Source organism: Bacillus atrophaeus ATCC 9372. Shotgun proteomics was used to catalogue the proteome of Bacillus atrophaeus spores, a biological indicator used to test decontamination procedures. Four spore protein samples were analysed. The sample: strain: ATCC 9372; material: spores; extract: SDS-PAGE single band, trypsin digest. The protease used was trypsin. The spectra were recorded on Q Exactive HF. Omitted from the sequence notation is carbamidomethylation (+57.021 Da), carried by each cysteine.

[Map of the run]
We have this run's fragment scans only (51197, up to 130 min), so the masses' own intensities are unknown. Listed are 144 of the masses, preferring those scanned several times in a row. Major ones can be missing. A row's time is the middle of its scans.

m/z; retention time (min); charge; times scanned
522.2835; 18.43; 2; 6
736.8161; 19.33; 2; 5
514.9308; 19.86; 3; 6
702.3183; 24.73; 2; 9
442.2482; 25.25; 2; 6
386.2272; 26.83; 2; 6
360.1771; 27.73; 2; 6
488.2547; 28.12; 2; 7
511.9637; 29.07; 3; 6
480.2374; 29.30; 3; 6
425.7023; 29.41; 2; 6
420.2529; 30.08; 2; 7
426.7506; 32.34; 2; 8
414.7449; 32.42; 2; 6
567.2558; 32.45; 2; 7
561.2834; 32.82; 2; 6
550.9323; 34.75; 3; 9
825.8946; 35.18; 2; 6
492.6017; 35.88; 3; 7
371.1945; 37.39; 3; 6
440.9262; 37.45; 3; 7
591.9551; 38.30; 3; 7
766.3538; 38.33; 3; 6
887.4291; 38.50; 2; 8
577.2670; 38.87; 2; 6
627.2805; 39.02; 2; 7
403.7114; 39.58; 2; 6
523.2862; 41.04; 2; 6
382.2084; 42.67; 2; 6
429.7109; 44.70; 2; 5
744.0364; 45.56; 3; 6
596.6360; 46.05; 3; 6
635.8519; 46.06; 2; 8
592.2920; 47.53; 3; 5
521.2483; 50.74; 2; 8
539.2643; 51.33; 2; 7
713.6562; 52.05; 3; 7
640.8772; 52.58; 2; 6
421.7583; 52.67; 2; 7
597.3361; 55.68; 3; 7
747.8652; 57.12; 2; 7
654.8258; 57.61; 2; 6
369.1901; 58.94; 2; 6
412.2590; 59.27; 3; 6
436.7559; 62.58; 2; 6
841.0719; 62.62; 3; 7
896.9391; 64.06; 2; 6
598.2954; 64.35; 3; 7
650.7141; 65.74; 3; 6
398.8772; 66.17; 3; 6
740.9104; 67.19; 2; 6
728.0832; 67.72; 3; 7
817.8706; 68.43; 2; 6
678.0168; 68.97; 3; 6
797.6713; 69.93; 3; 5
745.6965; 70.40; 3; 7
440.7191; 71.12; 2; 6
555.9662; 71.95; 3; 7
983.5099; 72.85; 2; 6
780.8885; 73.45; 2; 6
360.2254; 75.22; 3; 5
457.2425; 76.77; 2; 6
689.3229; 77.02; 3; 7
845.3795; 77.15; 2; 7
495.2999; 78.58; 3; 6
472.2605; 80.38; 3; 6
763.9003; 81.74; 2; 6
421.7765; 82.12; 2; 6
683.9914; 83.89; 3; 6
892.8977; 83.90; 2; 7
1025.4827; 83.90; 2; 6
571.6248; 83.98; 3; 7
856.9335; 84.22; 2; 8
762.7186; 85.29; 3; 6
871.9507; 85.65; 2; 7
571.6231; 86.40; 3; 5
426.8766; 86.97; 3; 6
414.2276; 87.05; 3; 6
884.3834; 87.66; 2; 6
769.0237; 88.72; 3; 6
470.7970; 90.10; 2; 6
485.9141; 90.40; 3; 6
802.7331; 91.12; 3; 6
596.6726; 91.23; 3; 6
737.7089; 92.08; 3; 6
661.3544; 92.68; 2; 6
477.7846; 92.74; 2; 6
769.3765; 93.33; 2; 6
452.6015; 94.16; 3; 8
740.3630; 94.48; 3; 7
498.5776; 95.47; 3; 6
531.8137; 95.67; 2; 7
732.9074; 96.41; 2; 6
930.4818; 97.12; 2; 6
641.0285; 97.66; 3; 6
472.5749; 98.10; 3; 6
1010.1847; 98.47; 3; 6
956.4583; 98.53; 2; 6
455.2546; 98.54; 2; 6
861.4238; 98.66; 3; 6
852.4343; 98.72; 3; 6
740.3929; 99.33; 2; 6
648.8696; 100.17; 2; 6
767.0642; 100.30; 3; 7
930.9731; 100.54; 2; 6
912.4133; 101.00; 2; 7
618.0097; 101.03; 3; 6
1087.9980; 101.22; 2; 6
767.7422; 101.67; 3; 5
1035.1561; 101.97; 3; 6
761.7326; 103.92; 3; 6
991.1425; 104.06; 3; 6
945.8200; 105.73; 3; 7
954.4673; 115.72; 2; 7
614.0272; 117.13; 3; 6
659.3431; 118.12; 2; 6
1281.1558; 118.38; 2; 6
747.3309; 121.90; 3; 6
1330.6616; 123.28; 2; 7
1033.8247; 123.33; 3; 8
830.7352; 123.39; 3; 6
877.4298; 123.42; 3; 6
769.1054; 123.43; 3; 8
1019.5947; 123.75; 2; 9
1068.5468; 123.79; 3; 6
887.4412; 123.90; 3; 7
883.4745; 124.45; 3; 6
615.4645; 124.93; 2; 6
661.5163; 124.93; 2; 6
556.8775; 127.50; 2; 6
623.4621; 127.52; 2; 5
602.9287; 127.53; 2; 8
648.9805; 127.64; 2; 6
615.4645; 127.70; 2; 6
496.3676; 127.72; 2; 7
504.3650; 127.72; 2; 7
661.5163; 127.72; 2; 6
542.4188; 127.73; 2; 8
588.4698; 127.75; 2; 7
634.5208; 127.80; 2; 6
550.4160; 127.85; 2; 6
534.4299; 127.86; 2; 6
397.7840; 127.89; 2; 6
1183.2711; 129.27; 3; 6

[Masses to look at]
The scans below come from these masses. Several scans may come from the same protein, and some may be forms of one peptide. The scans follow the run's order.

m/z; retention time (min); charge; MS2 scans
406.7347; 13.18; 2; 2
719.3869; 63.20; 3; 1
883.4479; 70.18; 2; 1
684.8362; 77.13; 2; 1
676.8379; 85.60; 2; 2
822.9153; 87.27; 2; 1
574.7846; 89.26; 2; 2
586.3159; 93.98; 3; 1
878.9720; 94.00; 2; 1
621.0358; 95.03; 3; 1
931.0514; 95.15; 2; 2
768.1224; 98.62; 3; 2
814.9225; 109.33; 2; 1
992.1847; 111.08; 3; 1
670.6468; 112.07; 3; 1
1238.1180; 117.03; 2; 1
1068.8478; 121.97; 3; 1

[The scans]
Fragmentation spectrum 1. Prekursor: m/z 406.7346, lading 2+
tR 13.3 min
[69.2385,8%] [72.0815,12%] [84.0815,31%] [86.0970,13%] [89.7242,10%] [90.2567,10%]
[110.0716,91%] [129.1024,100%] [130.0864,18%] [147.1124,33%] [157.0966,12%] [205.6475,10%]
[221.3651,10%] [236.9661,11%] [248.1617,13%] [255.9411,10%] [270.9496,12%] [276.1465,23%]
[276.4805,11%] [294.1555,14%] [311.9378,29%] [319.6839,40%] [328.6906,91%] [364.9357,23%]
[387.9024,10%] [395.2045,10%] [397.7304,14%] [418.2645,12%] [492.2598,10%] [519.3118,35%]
Top candidate: GVHTLGTK
Certainty: very strong, 99%
Source protein: Cysteine desulfurase (BATR1942_14260, A0ABM5M154)
What each peak is: 72.0815 immonium V | 84.0815 immonium K-NH3 | 86.0970 immonium L/I | 110.0716 immonium H | 129.1024 a_2+ | 130.0864 y_1-NH3+ | 147.1124 y_1+ | 157.0966 b_2+ | 248.1617 y_2+ | 276.1465 b_3-H2O+ | 294.1555 b_3+ | 319.6839 y_6-H2O++ | 328.6906 y_6++ | 395.2045 b_4+ | 397.7304 parent-H2O++ | 418.2645 y_4+ | 519.3118 y_5+

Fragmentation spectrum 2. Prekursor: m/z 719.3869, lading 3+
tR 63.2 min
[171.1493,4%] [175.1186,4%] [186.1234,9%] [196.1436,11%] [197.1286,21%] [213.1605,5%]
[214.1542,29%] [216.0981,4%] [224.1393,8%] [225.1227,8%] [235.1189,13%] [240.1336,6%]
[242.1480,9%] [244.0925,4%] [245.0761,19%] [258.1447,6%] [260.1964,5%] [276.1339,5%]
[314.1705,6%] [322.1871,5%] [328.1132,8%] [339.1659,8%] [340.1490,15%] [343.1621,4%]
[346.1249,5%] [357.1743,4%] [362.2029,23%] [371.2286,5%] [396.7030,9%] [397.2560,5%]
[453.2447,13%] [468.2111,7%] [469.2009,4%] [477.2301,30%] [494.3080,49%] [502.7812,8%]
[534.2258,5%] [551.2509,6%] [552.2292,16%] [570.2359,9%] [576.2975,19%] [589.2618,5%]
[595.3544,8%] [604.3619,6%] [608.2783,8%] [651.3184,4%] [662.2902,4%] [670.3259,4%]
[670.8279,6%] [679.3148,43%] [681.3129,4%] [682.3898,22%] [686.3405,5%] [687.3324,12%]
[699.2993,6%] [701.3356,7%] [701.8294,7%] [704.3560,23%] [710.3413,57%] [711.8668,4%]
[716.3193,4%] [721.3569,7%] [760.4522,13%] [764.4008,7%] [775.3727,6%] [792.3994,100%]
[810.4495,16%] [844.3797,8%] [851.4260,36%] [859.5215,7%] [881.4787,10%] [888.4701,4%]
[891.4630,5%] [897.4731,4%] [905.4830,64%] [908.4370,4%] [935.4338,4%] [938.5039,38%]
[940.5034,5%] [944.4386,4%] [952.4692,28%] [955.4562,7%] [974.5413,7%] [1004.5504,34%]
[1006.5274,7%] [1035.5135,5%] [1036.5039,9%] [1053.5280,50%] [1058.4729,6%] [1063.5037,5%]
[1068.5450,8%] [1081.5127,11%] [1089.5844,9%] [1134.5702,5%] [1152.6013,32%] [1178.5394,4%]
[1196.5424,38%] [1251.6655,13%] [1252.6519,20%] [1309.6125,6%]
Top candidate: IAHDNGAIIVVDGAQSTPHIK
Certainty: very strong, 99%
Source protein: Cysteine desulfurase (BATR1942_14260, A0ABM5M154)
What each peak is: 213.1605 internal IV | 216.0981 internal QS | 235.1189 internal PH | 244.0925 internal DGA | 260.1964 y_2+ | 276.1339 b_5++ | 314.1705 internal VVD | 322.1871 b_3+ | 343.1621 internal VDGA | 396.7030 b_8++ | 397.2560 y_3+ | 453.2447 b_9++ | 494.3080 y_4+ | 502.7812 b_10++ | 534.2258 b_5-NH3+ | 551.2509 b_5+ | 595.3544 y_5+ | 608.2783 b_6+ | 651.3184 a_7+ | 662.2902 b_7-NH3+ | 679.3148 b_7+ | 682.3898 y_6+ | 764.4008 a_8+ | 775.3727 b_8-NH3+ | 792.3994 b_8+ | 810.4495 y_7+ | 881.4787 y_8+ | 905.4830 b_9+ | 938.5039 y_9+ | 1004.5504 b_10+ | 1035.5135 y_10-H2O+ | 1036.5039 y_10-NH3+ | 1053.5280 y_10+ | 1152.6013 y_11+ | 1251.6655 y_12+
Probable co-eluting peptide: QLDETFQVDSQK, 2+, precursor 719.35. Ions: 242.1480 b_2+ | 357.1743 b_3+ | 362.2029 y_3+ | 477.2301 y_4+ | 576.2975 y_5+ | 704.3560 y_6+ | 851.4260 y_7+ | 952.4692 y_8+ | 1081.5127 y_9+ | 1196.5424 y_10+

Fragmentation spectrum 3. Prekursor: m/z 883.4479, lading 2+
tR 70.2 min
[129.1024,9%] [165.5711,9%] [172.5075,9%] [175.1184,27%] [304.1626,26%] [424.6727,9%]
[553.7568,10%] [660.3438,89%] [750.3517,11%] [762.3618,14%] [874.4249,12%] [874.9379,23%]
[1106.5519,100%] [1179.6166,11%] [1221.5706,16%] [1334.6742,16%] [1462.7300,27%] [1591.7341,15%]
Top candidate: FRQLDGVTVYGPEER
Certainty: very strong, 99%
Source protein: Cysteine desulfurase (BATR1942_14260, A0ABM5M154)
What each peak is: 175.1184 y_1+ | 304.1626 y_2+ | 660.3438 b_5+ | 750.3517 y_6+ | 874.4249 parent-H2O++ | 874.9379 parent-NH3++ | 1106.5519 y_10+ | 1179.6166 b_10+ | 1221.5706 y_11+ | 1334.6742 y_12+ | 1462.7300 b_13+

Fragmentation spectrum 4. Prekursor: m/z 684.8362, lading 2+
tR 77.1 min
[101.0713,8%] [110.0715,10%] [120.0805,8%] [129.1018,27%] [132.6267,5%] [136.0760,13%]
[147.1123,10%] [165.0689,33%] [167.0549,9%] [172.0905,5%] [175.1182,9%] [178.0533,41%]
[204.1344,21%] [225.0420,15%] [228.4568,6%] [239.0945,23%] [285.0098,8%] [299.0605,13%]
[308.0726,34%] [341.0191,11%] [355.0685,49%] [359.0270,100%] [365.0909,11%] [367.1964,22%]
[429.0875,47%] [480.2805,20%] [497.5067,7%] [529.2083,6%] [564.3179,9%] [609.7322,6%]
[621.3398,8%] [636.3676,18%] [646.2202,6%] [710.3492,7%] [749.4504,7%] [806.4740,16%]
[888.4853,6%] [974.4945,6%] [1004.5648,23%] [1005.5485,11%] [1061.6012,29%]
Top candidate: M[Oxidation]CGPTGIGVLYGK
Certainty: very strong, 99%
Source protein: Cysteine desulfurase (BATR1942_14260, A0ABM5M154)
What each peak is: 129.1018 y_1-H2O+ | 136.0760 immonium Y | 147.1123 y_1+ | 204.1344 y_2+ | 308.0726 b_2+ | 365.0909 b_3+ | 367.1964 y_3+ | 480.2805 y_4+ | 636.3676 y_6+ | 749.4504 y_7+ | 806.4740 y_8+ | 1004.5648 y_10+ | 1061.6012 y_11+

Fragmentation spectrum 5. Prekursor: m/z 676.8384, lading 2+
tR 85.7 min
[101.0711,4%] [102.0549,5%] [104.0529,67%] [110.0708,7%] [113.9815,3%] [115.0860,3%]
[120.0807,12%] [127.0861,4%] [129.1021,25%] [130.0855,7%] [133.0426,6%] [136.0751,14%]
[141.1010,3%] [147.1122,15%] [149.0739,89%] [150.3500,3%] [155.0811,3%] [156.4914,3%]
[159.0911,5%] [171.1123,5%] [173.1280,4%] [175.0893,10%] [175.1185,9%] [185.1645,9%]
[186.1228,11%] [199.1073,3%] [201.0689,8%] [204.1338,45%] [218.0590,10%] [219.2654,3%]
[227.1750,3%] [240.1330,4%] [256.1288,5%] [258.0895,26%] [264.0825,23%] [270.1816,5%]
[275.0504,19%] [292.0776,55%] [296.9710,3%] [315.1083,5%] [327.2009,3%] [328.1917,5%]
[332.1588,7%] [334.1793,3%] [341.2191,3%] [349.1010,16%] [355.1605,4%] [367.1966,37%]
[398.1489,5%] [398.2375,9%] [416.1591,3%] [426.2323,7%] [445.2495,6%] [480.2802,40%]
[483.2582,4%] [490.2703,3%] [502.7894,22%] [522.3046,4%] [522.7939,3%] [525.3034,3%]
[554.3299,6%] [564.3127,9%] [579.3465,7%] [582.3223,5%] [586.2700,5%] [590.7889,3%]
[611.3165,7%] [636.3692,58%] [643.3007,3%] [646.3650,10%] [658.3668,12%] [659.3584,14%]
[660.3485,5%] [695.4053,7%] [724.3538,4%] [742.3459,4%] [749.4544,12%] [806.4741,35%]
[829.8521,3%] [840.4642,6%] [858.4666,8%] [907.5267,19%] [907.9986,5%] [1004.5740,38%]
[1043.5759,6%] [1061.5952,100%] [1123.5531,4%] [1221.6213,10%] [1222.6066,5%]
Compared with scan 4, the neutral mass is about 16.00 Da lighter. Shared peaks include scan 4's y_2+, y_3+, y_4+, y_6+, y_7+, y_8+, y_10+ and y_11+. Shifted by that mass: scan 4's b_2+ to 292.0776, b_3+ to 349.1010.
Top candidate: MCGPTGIGVLYGK
Certainty: very strong, 99%
Source protein: Cysteine desulfurase (BATR1942_14260, A0ABM5M154)
What each peak is: 104.0529 immonium M | 127.0861 internal GP-CO | 129.1021 y_1-H2O+ | 130.0855 y_1-NH3+ | 133.0426 immonium C(cam) | 136.0751 immonium Y | 147.1122 y_1+ | 155.0811 internal GP | 171.1123 internal GI | 186.1228 y_2-H2O+ | 199.1073 internal PT | 204.1338 y_2+ | 218.0590 internal CG | 256.1288 internal GPT | 264.0825 a_2+ | 270.1816 internal IGV | 292.0776 b_2+ | 315.1083 internal CGP | 327.2009 internal GIGV | 349.1010 b_3+ | 367.1966 y_3+ | 416.1591 internal CGPT | 426.2323 internal PTGIG | 480.2802 y_4+ | 502.7894 y_10++ | 525.3034 internal PTGIGV | 579.3465 y_5+ | 611.3165 y_12++ | 636.3692 y_6+ | 749.4544 y_7+ | 806.4741 y_8+ | 907.5267 y_9+ | 1004.5740 y_10+ | 1043.5759 y_11-H2O+ | 1061.5952 y_11+ | 1221.6213 y_12+

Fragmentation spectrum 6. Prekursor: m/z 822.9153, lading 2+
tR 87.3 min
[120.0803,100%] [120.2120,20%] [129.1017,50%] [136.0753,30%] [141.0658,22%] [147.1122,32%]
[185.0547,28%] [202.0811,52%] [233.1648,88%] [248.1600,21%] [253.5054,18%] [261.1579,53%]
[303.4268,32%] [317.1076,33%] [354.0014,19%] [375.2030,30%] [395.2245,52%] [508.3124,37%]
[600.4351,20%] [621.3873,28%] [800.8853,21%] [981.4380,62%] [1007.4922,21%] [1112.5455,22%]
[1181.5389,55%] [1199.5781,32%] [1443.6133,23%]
Top candidate: FINASSM[Oxidation]QEIIFTK
Certainty: very strong, 99%
Source protein: Cysteine desulfurase (BATR1942_14260, A0ABM5M154)
What each peak is: 120.0803 immonium F | 129.1017 y_1-H2O+ | 147.1122 y_1+ | 233.1648 a_2+ | 248.1600 y_2+ | 261.1579 b_2+ | 375.2030 b_3+ | 395.2245 y_3+ | 508.3124 y_4+ | 621.3873 y_5+ | 1112.5455 y_9+ | 1199.5781 y_10+

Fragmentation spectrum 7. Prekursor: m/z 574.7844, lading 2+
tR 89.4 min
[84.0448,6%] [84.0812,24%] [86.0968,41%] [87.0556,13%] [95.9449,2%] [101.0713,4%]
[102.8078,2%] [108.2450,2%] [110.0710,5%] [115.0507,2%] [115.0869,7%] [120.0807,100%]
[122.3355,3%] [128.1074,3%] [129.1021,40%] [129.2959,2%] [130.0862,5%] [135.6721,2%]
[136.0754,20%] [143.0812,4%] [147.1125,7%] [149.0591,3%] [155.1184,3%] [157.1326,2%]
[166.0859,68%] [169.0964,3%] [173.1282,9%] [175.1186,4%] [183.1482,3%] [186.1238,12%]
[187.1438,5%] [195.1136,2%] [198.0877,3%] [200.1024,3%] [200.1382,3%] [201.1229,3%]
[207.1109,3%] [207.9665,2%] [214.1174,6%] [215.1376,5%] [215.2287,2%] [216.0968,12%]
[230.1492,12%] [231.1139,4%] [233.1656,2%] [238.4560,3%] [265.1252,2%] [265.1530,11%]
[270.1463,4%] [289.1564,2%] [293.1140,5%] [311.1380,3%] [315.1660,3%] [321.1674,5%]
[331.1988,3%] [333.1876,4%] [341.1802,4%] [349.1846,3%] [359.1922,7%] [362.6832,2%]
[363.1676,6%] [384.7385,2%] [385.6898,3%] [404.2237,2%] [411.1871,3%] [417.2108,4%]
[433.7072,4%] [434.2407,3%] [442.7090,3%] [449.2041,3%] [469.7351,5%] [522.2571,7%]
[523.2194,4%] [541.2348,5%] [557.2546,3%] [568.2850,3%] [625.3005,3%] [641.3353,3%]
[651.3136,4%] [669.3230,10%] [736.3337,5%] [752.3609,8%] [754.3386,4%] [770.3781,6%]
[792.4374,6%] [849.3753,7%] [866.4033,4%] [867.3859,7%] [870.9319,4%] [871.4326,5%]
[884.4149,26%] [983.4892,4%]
Top candidate: TKEYFTNVF
Certainty: very strong, 99%
Source protein: Cysteine desulfurase (BATR1942_14260, A0ABM5M154)
What each peak is: 84.0448 immonium E-H2O | 84.0812 immonium K-NH3 | 87.0556 immonium N | 120.0807 immonium F | 136.0754 immonium Y | 166.0859 y_1+ | 186.1238 internal NV-CO | 198.0877 internal TN-H2O | 214.1174 internal NV | 216.0968 internal TN | 230.1492 b_2+ | 265.1530 y_2+ | 293.1140 internal EY | 311.1380 internal YF | 315.1660 internal TNV | 331.1988 a_3+ | 341.1802 b_3-H2O+ | 359.1922 b_3+ | 363.1676 internal FTN | 385.6898 b_6++ | 433.7072 b_7-H2O++ | 442.7090 b_7++ | 522.2571 b_4+ | 651.3136 b_5-H2O+ | 669.3230 b_5+ | 752.3609 b_6-H2O+ | 770.3781 b_6+ | 866.4033 b_7-H2O+ | 867.3859 b_7-NH3+ | 884.4149 b_7+ | 983.4892 b_8+

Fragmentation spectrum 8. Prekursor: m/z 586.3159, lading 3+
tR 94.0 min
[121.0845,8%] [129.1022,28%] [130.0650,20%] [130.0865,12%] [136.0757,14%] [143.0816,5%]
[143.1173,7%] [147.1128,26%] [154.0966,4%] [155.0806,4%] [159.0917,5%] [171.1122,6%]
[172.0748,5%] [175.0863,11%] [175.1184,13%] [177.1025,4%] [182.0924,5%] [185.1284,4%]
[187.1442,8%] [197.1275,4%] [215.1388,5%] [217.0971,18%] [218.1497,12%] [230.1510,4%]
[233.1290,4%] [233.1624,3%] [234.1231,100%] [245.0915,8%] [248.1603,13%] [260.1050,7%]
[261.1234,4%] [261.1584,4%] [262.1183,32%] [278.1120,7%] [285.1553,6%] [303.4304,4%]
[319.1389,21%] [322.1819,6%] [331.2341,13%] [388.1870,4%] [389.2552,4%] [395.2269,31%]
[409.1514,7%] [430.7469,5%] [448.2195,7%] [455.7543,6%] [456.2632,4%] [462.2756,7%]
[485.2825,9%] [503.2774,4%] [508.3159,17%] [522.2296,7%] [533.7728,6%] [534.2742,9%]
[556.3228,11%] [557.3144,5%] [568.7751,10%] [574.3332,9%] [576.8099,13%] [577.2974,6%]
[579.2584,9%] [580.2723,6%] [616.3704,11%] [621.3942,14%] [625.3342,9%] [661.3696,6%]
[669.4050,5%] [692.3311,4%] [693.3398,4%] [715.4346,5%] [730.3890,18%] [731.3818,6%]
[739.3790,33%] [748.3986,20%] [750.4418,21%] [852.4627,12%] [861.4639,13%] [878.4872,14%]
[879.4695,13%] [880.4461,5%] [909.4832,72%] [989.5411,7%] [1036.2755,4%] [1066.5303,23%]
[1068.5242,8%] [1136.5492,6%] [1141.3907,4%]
Against scan 6, this peptide measures about 112.11 Da heavier. The peaks in common include scan 6's y_1+, y_2+, y_3+, y_4+ and y_5+.
Top candidate: KFINASSMQEIIFTK
Certainty: very strong, 99%
Source protein: Cysteine desulfurase (BATR1942_14260, A0ABM5M154)
What each peak is: 129.1022 y_1-H2O+ | 130.0865 y_1-NH3+ | 147.1128 y_1+ | 230.1510 y_2-H2O+ | 248.1603 y_2+ | 322.1819 b_6-H2O++ | 389.2552 b_3+ | 395.2269 y_3+ | 430.7469 y_7-H2O++ | 485.2825 b_4-H2O+ | 508.3159 y_4+ | 556.3228 b_5-H2O+ | 557.3144 b_5-NH3+ | 568.7751 b_10++ | 574.3332 b_5+ | 621.3942 y_5+ | 661.3696 b_6+ | 730.3890 b_7-H2O+ | 731.3818 b_7-NH3+ | 748.3986 b_7+ | 750.4418 y_6+ | 861.4639 y_7-NH3+ | 878.4872 y_7+ | 1136.5492 b_10+

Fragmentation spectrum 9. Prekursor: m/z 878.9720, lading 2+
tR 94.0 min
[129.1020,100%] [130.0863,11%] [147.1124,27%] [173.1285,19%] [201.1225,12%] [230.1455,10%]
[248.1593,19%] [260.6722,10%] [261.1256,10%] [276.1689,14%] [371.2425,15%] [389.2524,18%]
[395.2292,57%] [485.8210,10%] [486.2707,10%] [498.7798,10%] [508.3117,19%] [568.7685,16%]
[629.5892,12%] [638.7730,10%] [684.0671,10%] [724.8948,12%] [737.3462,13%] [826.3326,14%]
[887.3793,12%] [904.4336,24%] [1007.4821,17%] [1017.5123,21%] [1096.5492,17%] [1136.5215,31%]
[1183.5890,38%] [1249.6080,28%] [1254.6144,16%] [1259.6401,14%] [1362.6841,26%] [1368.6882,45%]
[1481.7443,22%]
Same neutral mass as scan 8, in a different charge state and at about the same time. Recurring here: that scan's b_3+, b_10++, y_1+, y_2+, y_3+ and y_4+.
Top candidate: KFINASSMQEIIFTK
Certainty: very strong, 99%
Source protein: Cysteine desulfurase (BATR1942_14260, A0ABM5M154)
What each peak is: 129.1020 y_1-H2O+ | 130.0863 y_1-NH3+ | 147.1124 y_1+ | 230.1455 y_2-H2O+ | 248.1593 y_2+ | 276.1689 b_2+ | 371.2425 b_3-H2O+ | 389.2524 b_3+ | 395.2292 y_3+ | 486.2707 b_4-NH3+ | 508.3117 y_4+ | 568.7685 b_10++ | 1007.4821 b_9+ | 1096.5492 y_9+ | 1136.5215 b_10+ | 1183.5890 y_10+ | 1249.6080 b_11+ | 1254.6144 y_11+ | 1362.6841 b_12+ | 1368.6882 y_12+ | 1481.7443 y_13+

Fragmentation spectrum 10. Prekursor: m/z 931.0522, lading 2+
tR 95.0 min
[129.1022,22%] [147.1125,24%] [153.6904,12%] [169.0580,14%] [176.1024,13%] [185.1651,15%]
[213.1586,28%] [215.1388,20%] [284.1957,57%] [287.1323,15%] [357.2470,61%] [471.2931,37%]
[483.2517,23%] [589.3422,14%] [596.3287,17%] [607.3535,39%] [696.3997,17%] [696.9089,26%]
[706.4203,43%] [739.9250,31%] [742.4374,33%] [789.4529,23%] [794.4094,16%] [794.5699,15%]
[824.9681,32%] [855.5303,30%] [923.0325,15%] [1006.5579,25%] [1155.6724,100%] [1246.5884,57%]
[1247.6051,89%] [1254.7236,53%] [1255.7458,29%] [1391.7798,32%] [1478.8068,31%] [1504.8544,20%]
Top candidate: IVAVSHVSNVLGTINPIK
Certainty: very strong, 99%
Source protein: Cysteine desulfurase (BATR1942_14260, A0ABM5M154)
What each peak is: 129.1022 y_1-H2O+ | 147.1125 y_1+ | 185.1651 a_2+ | 213.1586 b_2+ | 215.1388 internal TI | 284.1957 b_3+ | 357.2470 y_3+ | 471.2931 y_4+ | 589.3422 b_6-H2O+ | 607.3535 b_6+ | 696.3997 y_13++ | 706.4203 b_7+ | 739.9250 y_14++ | 742.4374 y_7+ | 789.4529 y_15++ | 824.9681 y_16++ | 855.5303 y_8+ | 1006.5579 b_10+ | 1155.6724 y_11+ | 1254.7236 y_12+ | 1391.7798 y_13+ | 1478.8068 y_14+ | 1504.8544 b_15+

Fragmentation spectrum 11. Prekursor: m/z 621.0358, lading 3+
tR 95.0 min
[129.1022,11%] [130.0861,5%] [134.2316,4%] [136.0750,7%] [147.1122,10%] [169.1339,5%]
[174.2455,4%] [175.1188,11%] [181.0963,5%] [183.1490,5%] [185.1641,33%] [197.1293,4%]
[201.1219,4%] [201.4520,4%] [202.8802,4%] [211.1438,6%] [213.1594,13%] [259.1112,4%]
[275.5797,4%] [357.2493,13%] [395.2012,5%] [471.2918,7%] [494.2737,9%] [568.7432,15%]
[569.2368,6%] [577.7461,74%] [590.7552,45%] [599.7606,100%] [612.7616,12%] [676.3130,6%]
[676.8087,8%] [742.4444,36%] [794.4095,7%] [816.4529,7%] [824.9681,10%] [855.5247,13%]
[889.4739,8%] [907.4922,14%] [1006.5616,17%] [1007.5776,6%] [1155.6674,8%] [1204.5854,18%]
The same neutral mass as scan 10, at another charge and at about the same time. Recurring here: scan 10's b_10+, y_1+, y_3+, y_4+, y_7+, y_8+, y_11+ and y_16++.
Top candidate: IVAVSHVSNVLGTINPIK
Certainty: strong, 90%
Source protein: Cysteine desulfurase (BATR1942_14260, A0ABM5M154)
What each peak is: 129.1022 y_1-H2O+ | 130.0861 y_1-NH3+ | 147.1122 y_1+ | 185.1641 a_2+ | 213.1594 b_2+ | 357.2493 y_3+ | 395.2012 internal AVSH | 471.2918 y_4+ | 742.4444 y_7+ | 816.4529 y_16-NH3++ | 824.9681 y_16++ | 855.5247 y_8+ | 889.4739 b_9-H2O+ | 907.4922 b_9+ | 1006.5616 b_10+ | 1155.6674 y_11+

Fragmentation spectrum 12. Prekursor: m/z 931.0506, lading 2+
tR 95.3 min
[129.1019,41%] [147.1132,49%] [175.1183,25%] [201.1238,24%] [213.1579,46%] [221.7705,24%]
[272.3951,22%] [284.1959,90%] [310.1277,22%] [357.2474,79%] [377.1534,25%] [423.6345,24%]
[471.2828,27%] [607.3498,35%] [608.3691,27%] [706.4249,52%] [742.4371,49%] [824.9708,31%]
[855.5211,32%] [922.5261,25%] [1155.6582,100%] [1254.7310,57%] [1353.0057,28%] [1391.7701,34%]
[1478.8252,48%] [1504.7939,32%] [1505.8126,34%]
Same neutral mass as scan 11, at another charge and at about the same time. Shared peaks include scan 11's b_2+, y_1+, y_3+, y_4+, y_7+, y_8+, y_11+ and y_16++.
Top candidate: IVAVSHVSNVLGTINPIK
Certainty: very strong, 99%
Source protein: Cysteine desulfurase (BATR1942_14260, A0ABM5M154)
What each peak is: 129.1019 y_1-H2O+ | 147.1132 y_1+ | 213.1579 b_2+ | 284.1959 b_3+ | 357.2474 y_3+ | 471.2828 y_4+ | 607.3498 b_6+ | 706.4249 b_7+ | 742.4371 y_7+ | 824.9708 y_16++ | 855.5211 y_8+ | 922.5261 parent-NH3++ | 1155.6582 y_11+ | 1254.7310 y_12+ | 1391.7701 y_13+ | 1478.8252 y_14+

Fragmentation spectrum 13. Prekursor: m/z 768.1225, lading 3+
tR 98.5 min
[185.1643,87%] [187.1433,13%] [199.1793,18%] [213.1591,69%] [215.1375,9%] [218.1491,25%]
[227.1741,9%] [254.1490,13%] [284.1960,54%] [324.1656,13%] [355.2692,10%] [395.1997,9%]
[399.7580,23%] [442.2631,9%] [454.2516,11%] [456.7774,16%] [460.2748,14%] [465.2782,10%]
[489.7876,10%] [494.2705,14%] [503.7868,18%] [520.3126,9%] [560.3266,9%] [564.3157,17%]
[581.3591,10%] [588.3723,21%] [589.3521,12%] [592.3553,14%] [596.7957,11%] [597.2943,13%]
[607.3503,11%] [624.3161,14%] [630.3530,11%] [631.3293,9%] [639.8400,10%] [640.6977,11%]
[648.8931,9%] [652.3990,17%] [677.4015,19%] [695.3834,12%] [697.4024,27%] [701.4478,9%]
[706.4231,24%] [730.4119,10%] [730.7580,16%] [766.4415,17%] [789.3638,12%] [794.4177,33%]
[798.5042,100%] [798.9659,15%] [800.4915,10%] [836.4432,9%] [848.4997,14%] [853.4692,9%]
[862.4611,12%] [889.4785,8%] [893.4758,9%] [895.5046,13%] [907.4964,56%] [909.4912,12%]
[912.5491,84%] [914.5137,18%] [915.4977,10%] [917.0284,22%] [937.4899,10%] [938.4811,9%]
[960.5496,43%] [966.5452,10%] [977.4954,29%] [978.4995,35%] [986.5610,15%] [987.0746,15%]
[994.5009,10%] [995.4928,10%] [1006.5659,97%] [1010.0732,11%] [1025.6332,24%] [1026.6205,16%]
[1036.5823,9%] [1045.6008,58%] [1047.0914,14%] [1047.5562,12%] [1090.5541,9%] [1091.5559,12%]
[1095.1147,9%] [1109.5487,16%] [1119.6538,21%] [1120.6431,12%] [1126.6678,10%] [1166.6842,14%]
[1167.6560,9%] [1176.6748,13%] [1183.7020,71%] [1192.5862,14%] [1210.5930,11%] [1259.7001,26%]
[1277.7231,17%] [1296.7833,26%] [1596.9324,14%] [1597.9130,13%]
Compared with scan 10, the neutral mass is about 441.26 Da heavier. Shared peaks include scan 10's b_2+, b_3+, b_6+, b_7+ and b_10+. Moved by the same mass: that scan's y_1+ to 588.3723 (y_5+ here), y_3+ to 798.5042 (y_7+ here), y_4+ to 912.5491 (y_8+ here), y_7+ to 1183.7020 (y_11+ here), y_8+ to 1296.7833 (y_12+ here).
Top candidate: IVAVSHVSNVLGTINPIKEIAK
Certainty: very strong, 99%
Source protein: Cysteine desulfurase (BATR1942_14260, A0ABM5M154)
What each peak is: 185.1643 a_2+ | 187.1433 internal TI-CO | 213.1591 b_2+ | 215.1375 internal TI | 218.1491 y_2+ | 284.1960 b_3+ | 324.1656 internal VSH | 395.1997 internal AVSH | 399.7580 y_7++ | 442.2631 y_4-H2O+ | 454.2516 b_9++ | 456.7774 y_8++ | 460.2748 y_4+ | 503.7868 b_10++ | 560.3266 b_11++ | 588.3723 y_5+ | 592.3553 y_11++ | 607.3503 b_6+ | 630.3530 b_13-H2O++ | 648.8931 y_12++ | 652.3990 internal PIKEIA | 697.4024 y_20+++ | 701.4478 y_6+ | 706.4231 b_7+ | 798.5042 y_7+ | 798.9659 y_15++ | 848.4997 y_16++ | 889.4785 b_9-H2O+ | 907.4964 b_9+ | 912.5491 y_8+ | 917.0284 y_17++ | 960.5496 y_18++ | 986.5610 b_19++ | 1006.5659 b_10+ | 1010.0732 y_19++ | 1025.6332 y_9+ | 1036.5823 y_20-H2O++ | 1045.6008 y_20++ | 1119.6538 b_11+ | 1126.6678 y_10+ | 1166.6842 y_11-NH3+ | 1176.6748 b_12+ | 1183.7020 y_11+ | 1259.7001 b_13-H2O+ | 1277.7231 b_13+ | 1296.7833 y_12+ | 1596.9324 y_15+
Probable co-eluting peptide: IITHPNFNGNTLDNDIM[Oxidation]LIK, 3+, precursor 767.06. Ions: 227.1741 b_2+ | 465.2782 b_4+ | 520.3126 y_4+ | 862.4611 y_7+ | 937.4899 b_8+ | 977.4954 y_8+ | 994.5009 b_9+

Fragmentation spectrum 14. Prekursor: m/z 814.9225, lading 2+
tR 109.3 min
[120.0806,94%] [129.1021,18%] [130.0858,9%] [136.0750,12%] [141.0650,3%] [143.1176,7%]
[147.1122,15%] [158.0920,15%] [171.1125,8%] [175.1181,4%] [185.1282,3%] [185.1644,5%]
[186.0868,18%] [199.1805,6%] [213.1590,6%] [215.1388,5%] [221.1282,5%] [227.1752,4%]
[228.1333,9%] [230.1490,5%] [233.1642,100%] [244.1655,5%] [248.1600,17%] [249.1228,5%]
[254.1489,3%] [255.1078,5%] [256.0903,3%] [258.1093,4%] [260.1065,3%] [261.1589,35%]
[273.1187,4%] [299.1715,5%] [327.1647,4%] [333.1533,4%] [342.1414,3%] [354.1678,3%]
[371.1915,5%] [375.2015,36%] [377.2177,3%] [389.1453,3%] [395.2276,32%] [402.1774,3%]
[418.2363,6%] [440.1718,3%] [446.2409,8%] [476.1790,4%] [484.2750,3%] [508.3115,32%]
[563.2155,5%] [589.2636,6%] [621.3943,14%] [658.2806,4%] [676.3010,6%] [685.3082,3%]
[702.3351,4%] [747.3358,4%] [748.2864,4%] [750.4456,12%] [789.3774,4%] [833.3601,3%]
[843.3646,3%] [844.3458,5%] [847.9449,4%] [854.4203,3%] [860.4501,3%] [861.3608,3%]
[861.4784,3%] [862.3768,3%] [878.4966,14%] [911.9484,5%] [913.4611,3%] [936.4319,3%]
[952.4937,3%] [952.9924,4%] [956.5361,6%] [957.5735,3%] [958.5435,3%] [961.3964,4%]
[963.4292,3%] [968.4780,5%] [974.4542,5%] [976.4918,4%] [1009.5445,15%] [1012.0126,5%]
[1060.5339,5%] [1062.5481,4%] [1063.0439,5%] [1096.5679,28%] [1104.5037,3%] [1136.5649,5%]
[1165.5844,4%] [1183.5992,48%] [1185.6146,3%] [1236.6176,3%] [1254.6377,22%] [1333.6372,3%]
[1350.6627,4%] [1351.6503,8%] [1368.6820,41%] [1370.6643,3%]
Against scan 6, this peptide measures about 15.99 Da lighter. Recurring here: scan 6's b_2+, b_3+, y_1+, y_2+, y_3+, y_4+ and y_5+. Shifted by that mass: that scan's y_9+ to 1096.5679, y_10+ to 1183.5992.
Top candidate: FINASSMQEIIFTK
Certainty: very strong, 99%
Source protein: Cysteine desulfurase (BATR1942_14260, A0ABM5M154)
What each peak is: 120.0806 immonium F | 129.1021 y_1-H2O+ | 130.0858 y_1-NH3+ | 147.1122 y_1+ | 158.0920 internal NA-CO | 186.0868 internal NA | 199.1805 internal II-CO | 221.1282 internal FT-CO | 227.1752 internal II | 228.1333 internal IN | 230.1490 y_2-H2O+ | 233.1642 a_2+ | 248.1600 y_2+ | 249.1228 internal FT | 255.1078 internal NAS-H2O | 258.1093 internal QE | 260.1065 internal MQ | 261.1589 b_2+ | 273.1187 internal NAS | 299.1715 internal INA | 371.1915 internal QEI | 375.2015 b_3+ | 377.2177 y_3-H2O+ | 389.1453 internal MQE | 395.2276 y_3+ | 446.2409 b_4+ | 476.1790 internal SMQE | 484.2750 internal QEII | 508.3115 y_4+ | 621.3943 y_5+ | 862.3768 b_8-NH3+ | 878.4966 y_7+ | 1009.5445 y_8+ | 1096.5679 y_9+ | 1104.5037 b_10-NH3+ | 1165.5844 y_10-H2O+ | 1183.5992 y_10+ | 1236.6176 y_11-H2O+ | 1254.6377 y_11+ | 1350.6627 y_12-H2O+ | 1351.6503 y_12-NH3+ | 1368.6820 y_12+

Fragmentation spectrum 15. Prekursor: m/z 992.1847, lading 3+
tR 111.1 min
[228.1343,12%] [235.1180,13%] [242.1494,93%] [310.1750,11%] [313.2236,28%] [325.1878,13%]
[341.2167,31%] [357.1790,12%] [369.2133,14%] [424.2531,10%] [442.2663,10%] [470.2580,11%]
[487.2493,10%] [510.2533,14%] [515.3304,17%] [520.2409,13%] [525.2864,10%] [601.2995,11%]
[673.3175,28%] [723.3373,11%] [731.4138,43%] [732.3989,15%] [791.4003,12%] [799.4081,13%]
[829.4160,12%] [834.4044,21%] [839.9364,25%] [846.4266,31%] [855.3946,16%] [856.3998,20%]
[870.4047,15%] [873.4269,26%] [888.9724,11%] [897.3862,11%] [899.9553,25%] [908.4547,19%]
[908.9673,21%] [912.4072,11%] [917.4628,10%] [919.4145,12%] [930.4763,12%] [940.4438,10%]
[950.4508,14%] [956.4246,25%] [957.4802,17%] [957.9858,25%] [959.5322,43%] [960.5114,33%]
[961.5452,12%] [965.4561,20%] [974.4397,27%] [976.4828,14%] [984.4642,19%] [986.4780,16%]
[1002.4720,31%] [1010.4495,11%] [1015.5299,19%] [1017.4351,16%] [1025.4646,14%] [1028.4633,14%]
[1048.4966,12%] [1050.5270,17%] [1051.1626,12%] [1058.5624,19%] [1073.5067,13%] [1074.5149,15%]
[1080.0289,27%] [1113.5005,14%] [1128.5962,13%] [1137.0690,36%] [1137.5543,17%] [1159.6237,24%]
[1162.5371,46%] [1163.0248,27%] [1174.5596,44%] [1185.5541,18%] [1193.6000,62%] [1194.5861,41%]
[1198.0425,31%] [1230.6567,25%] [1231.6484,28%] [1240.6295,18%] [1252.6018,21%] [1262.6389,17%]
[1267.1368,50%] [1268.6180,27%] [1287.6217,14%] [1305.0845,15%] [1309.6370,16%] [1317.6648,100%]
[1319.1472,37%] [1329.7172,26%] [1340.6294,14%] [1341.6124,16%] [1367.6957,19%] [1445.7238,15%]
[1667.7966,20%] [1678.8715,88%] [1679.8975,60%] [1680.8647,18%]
Top candidate: AGLVTFNLEDVHPHDVATVLDSEGIAVR
Certainty: very strong, 98%
Source protein: Cysteine desulfurase (BATR1942_14260, A0ABM5M154)
What each peak is: 242.1494 b_3+ | 313.2236 a_4+ | 341.2167 b_4+ | 357.1790 internal NLE | 424.2531 b_5-H2O+ | 442.2663 b_5+ | 515.3304 y_5+ | 731.4138 y_7+ | 791.4003 y_15++ | 829.4160 y_8-NH3+ | 839.9364 y_16++ | 846.4266 y_8+ | 899.9553 b_17-NH3++ | 908.4547 b_17++ | 950.4508 b_18-NH3++ | 959.5322 y_9+ | 1015.5299 y_19++ | 1080.0289 y_20++ | 1159.6237 y_11+ | 1193.6000 y_22++ | 1230.6567 y_12+ | 1267.1368 y_23++ | 1317.6648 y_24++ | 1329.7172 y_13+ | 1678.8715 y_16+

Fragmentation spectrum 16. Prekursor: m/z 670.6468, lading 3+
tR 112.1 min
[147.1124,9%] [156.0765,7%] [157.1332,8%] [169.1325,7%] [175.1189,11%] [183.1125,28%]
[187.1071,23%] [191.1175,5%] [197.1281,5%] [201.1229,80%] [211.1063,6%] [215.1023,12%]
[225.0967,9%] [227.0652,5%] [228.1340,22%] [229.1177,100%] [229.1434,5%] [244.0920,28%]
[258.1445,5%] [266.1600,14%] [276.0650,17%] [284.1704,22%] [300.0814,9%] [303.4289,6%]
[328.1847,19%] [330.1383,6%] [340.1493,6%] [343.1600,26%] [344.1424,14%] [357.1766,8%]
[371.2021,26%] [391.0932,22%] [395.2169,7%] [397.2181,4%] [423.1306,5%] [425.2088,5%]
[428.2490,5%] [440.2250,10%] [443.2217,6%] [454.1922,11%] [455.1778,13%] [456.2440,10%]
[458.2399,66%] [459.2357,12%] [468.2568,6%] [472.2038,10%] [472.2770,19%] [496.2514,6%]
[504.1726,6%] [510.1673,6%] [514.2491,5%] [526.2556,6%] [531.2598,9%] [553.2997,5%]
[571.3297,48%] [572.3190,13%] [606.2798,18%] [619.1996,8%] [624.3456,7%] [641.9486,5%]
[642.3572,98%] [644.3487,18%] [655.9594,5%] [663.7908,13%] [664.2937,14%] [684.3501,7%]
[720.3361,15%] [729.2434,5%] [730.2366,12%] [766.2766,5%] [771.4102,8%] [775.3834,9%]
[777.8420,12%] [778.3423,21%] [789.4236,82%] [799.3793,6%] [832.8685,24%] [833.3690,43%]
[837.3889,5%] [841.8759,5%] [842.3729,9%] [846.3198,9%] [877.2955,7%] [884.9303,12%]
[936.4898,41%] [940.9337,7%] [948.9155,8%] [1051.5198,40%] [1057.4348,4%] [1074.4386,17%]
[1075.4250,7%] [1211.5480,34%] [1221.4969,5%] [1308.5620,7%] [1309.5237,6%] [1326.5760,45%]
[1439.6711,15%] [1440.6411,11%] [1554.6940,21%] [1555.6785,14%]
Top candidate: IDVQDLDCDFFALSSHK
Certainty: very strong, 99%
Source protein: Cysteine desulfurase (BATR1942_14260, A0ABM5M154)
What each peak is: 147.1124 y_1+ | 187.1071 internal DV-CO | 201.1229 a_2+ | 211.1063 b_2-H2O+ | 215.1023 internal DV | 225.0967 internal SH | 228.1340 internal VQ | 229.1177 b_2+ | 244.0920 internal QD | 266.1600 y_2-H2O+ | 276.0650 internal DC | 284.1704 y_2+ | 328.1847 b_3+ | 343.1600 internal DVQ | 344.1424 internal DLD | 357.1766 internal QDL | 371.2021 y_3+ | 391.0932 internal DCD | 395.2169 y_7++ | 423.1306 internal CDF | 428.2490 a_4+ | 440.2250 y_4-H2O+ | 456.2440 b_4+ | 458.2399 y_4+ | 472.2038 internal QDLD | 504.1726 internal DLDC | 526.2556 y_9++ | 553.2997 y_5-H2O+ | 606.2798 y_10++ | 624.3456 y_6-H2O+ | 642.3572 y_6+ | 663.7908 y_11++ | 664.2937 y_11++ iso1 | 684.3501 b_6+ | 720.3361 y_12++ | 771.4102 y_7-H2O+ | 777.8420 y_13++ | 778.3423 y_13++ iso1 | 789.4236 y_7+ | 799.3793 b_7+ | 832.8685 y_14-H2O++ | 833.3690 y_14-NH3++ | 841.8759 y_14++ | 842.3729 y_14++ iso1 | 936.4898 y_8+ | 948.9155 y_16++ | 1051.5198 y_9+ | 1074.4386 b_9+ | 1211.5480 y_10+ | 1221.4969 b_10+ | 1308.5620 y_11-H2O+ | 1326.5760 y_11+ | 1439.6711 y_12+ | 1554.6940 y_13+

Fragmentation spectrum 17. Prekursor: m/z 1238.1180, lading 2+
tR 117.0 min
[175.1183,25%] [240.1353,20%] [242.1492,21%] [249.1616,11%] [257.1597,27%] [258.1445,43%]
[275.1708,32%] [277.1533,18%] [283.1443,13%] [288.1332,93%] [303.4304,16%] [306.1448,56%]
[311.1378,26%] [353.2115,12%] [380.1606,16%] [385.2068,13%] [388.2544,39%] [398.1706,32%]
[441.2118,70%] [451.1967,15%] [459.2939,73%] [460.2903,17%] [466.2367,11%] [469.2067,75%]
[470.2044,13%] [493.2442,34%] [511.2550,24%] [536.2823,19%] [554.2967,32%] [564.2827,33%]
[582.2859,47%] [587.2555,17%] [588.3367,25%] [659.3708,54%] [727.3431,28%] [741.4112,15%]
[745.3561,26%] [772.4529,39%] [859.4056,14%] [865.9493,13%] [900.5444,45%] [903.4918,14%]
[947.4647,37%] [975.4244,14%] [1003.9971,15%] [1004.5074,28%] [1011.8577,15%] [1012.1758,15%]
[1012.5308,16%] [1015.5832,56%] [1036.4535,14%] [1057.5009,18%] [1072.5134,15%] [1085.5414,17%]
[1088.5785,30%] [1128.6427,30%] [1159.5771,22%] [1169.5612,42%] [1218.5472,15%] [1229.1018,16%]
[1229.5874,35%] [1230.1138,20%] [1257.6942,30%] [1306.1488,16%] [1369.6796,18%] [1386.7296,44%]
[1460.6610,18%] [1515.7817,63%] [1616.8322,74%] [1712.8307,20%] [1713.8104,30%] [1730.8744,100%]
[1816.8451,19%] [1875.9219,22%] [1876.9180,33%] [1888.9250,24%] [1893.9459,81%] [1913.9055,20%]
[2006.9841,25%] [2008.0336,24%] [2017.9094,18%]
Top candidate: ASFYLYNTEEEIDKLAEALQK
Certainty: very strong, 99%
Source protein: Cysteine desulfurase (BATR1942_14260, A0ABM5M154)
What each peak is: 242.1492 internal LQ | 257.1597 y_2-H2O+ | 258.1445 y_2-NH3+ | 275.1708 y_2+ | 277.1533 internal YL | 283.1443 internal FY-CO | 288.1332 b_3-H2O+ | 306.1448 b_3+ | 311.1378 internal FY | 380.1606 internal SFY-H2O | 385.2068 internal LAEA | 388.2544 y_3+ | 398.1706 internal SFY | 441.2118 a_4+ | 451.1967 b_4-H2O+ | 459.2939 y_4+ | 469.2067 b_4+ | 511.2550 internal SFYL | 554.2967 a_5+ | 564.2827 b_5-H2O+ | 582.2859 b_5+ | 588.3367 y_5+ | 659.3708 y_6+ | 727.3431 b_6-H2O+ | 745.3561 b_6+ | 772.4529 y_7+ | 859.4056 b_7+ | 865.9493 y_15++ | 900.5444 y_8+ | 947.4647 y_16++ | 1015.5832 y_9+ | 1085.5414 y_18++ | 1128.6427 y_10+ | 1218.5472 b_10+ | 1229.1018 parent-H2O++ | 1229.5874 parent-NH3++ | 1257.6942 y_11+ | 1386.7296 y_12+ | 1460.6610 b_12+ | 1515.7817 y_13+ | 1616.8322 y_14+ | 1730.8744 y_15+ | 1816.8451 b_15+ | 1875.9219 y_16-H2O+ | 1876.9180 y_16-NH3+ | 1893.9459 y_16+

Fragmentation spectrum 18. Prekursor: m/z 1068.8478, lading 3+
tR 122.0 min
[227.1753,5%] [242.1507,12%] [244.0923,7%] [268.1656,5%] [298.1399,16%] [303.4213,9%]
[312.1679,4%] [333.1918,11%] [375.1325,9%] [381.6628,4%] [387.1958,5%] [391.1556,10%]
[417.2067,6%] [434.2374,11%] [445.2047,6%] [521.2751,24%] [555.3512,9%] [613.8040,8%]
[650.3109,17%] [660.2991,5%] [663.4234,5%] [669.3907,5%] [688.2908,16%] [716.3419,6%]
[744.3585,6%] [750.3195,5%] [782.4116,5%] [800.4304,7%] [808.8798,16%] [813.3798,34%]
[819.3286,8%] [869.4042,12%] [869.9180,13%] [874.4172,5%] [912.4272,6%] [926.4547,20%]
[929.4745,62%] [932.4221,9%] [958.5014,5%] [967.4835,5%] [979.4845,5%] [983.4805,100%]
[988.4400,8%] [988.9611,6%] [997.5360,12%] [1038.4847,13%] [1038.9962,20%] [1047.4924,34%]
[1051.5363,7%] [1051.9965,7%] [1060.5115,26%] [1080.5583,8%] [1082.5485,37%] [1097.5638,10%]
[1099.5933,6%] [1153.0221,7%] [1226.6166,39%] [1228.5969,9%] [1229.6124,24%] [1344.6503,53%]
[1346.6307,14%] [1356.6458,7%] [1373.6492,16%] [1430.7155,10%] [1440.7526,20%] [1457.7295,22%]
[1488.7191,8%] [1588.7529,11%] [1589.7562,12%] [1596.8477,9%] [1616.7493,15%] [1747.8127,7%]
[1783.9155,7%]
Top candidate: KALLENMEPAEFGGEMIDFVGLYESTWK
Certainty: very strong, 99%
Source protein: Cysteine desulfurase (BATR1942_14260, A0ABM5M154)
What each peak is: 227.1753 internal LL | 244.0923 internal EN | 298.1399 internal EPA | 333.1918 y_2+ | 375.1325 internal ENM | 417.2067 y_3-NH3+ | 434.2374 y_3+ | 445.2047 internal PAEF | 521.2751 y_4+ | 555.3512 b_5+ | 613.8040 b_11++ | 650.3109 y_5+ | 669.3907 b_6+ | 744.3585 b_14++ | 782.4116 b_7-H2O+ | 800.4304 b_7+ | 808.8798 b_15++ | 813.3798 y_6+ | 874.4172 b_16++ | 926.4547 y_7+ | 929.4745 b_8+ | 983.4805 y_8+ | 1080.5583 b_10-NH3+ | 1082.5485 y_9+ | 1097.5638 b_10+ | 1226.6166 b_11+ | 1229.6124 y_10+ | 1344.6503 y_11+ | 1356.6458 b_12-NH3+ | 1430.7155 b_13+ | 1457.7295 y_12+ | 1588.7529 y_13+ | 1589.7562 y_13+ iso1 | 1616.7493 b_15+ | 1747.8127 b_16+

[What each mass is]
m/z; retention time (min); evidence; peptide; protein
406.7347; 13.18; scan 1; GVHTLGTK; Cysteine desulfurase (A0ABM5M154)
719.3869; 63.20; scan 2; IAHDNGAIIVVDGAQSTPHIK; Cysteine desulfurase (A0ABM5M154)
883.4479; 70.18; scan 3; FRQLDGVTVYGPEER; Cysteine desulfurase (A0ABM5M154)
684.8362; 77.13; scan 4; M[Oxidation]CGPTGIGVLYGK; Cysteine desulfurase (A0ABM5M154)
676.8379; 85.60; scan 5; MCGPTGIGVLYGK; Cysteine desulfurase (A0ABM5M154)
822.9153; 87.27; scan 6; FINASSM[Oxidation]QEIIFTK; Cysteine desulfurase (A0ABM5M154)
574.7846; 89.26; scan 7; TKEYFTNVF; Cysteine desulfurase (A0ABM5M154)
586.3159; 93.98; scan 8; KFINASSMQEIIFTK; Cysteine desulfurase (A0ABM5M154)
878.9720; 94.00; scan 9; KFINASSMQEIIFTK; Cysteine desulfurase (A0ABM5M154)
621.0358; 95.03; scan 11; IVAVSHVSNVLGTINPIK; Cysteine desulfurase (A0ABM5M154)
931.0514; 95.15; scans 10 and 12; IVAVSHVSNVLGTINPIK; Cysteine desulfurase (A0ABM5M154)
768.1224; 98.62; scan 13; IVAVSHVSNVLGTINPIKEIAK; Cysteine desulfurase (A0ABM5M154)
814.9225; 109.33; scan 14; FINASSMQEIIFTK; Cysteine desulfurase (A0ABM5M154)
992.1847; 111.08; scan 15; AGLVTFNLEDVHPHDVATVLDSEGIAVR; Cysteine desulfurase (A0ABM5M154)
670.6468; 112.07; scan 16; IDVQDLDCDFFALSSHK; Cysteine desulfurase (A0ABM5M154)
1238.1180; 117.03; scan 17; ASFYLYNTEEEIDKLAEALQK; Cysteine desulfurase (A0ABM5M154)
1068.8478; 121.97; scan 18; KALLENMEPAEFGGEMIDFVGLYESTWK; Cysteine desulfurase (A0ABM5M154)

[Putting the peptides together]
- Scans 1, 2, 3, 4, 5, 6, 7, 8, 9, 10, 11, 12, 13, 14, 15, 16, 17 and 18: 13 peptides of Cysteine desulfurase (BATR1942_14260, A0ABM5M154). These scans cover residues 55-62, 76-90, 165-265, 314-356 and 377-406 of its 406 residues.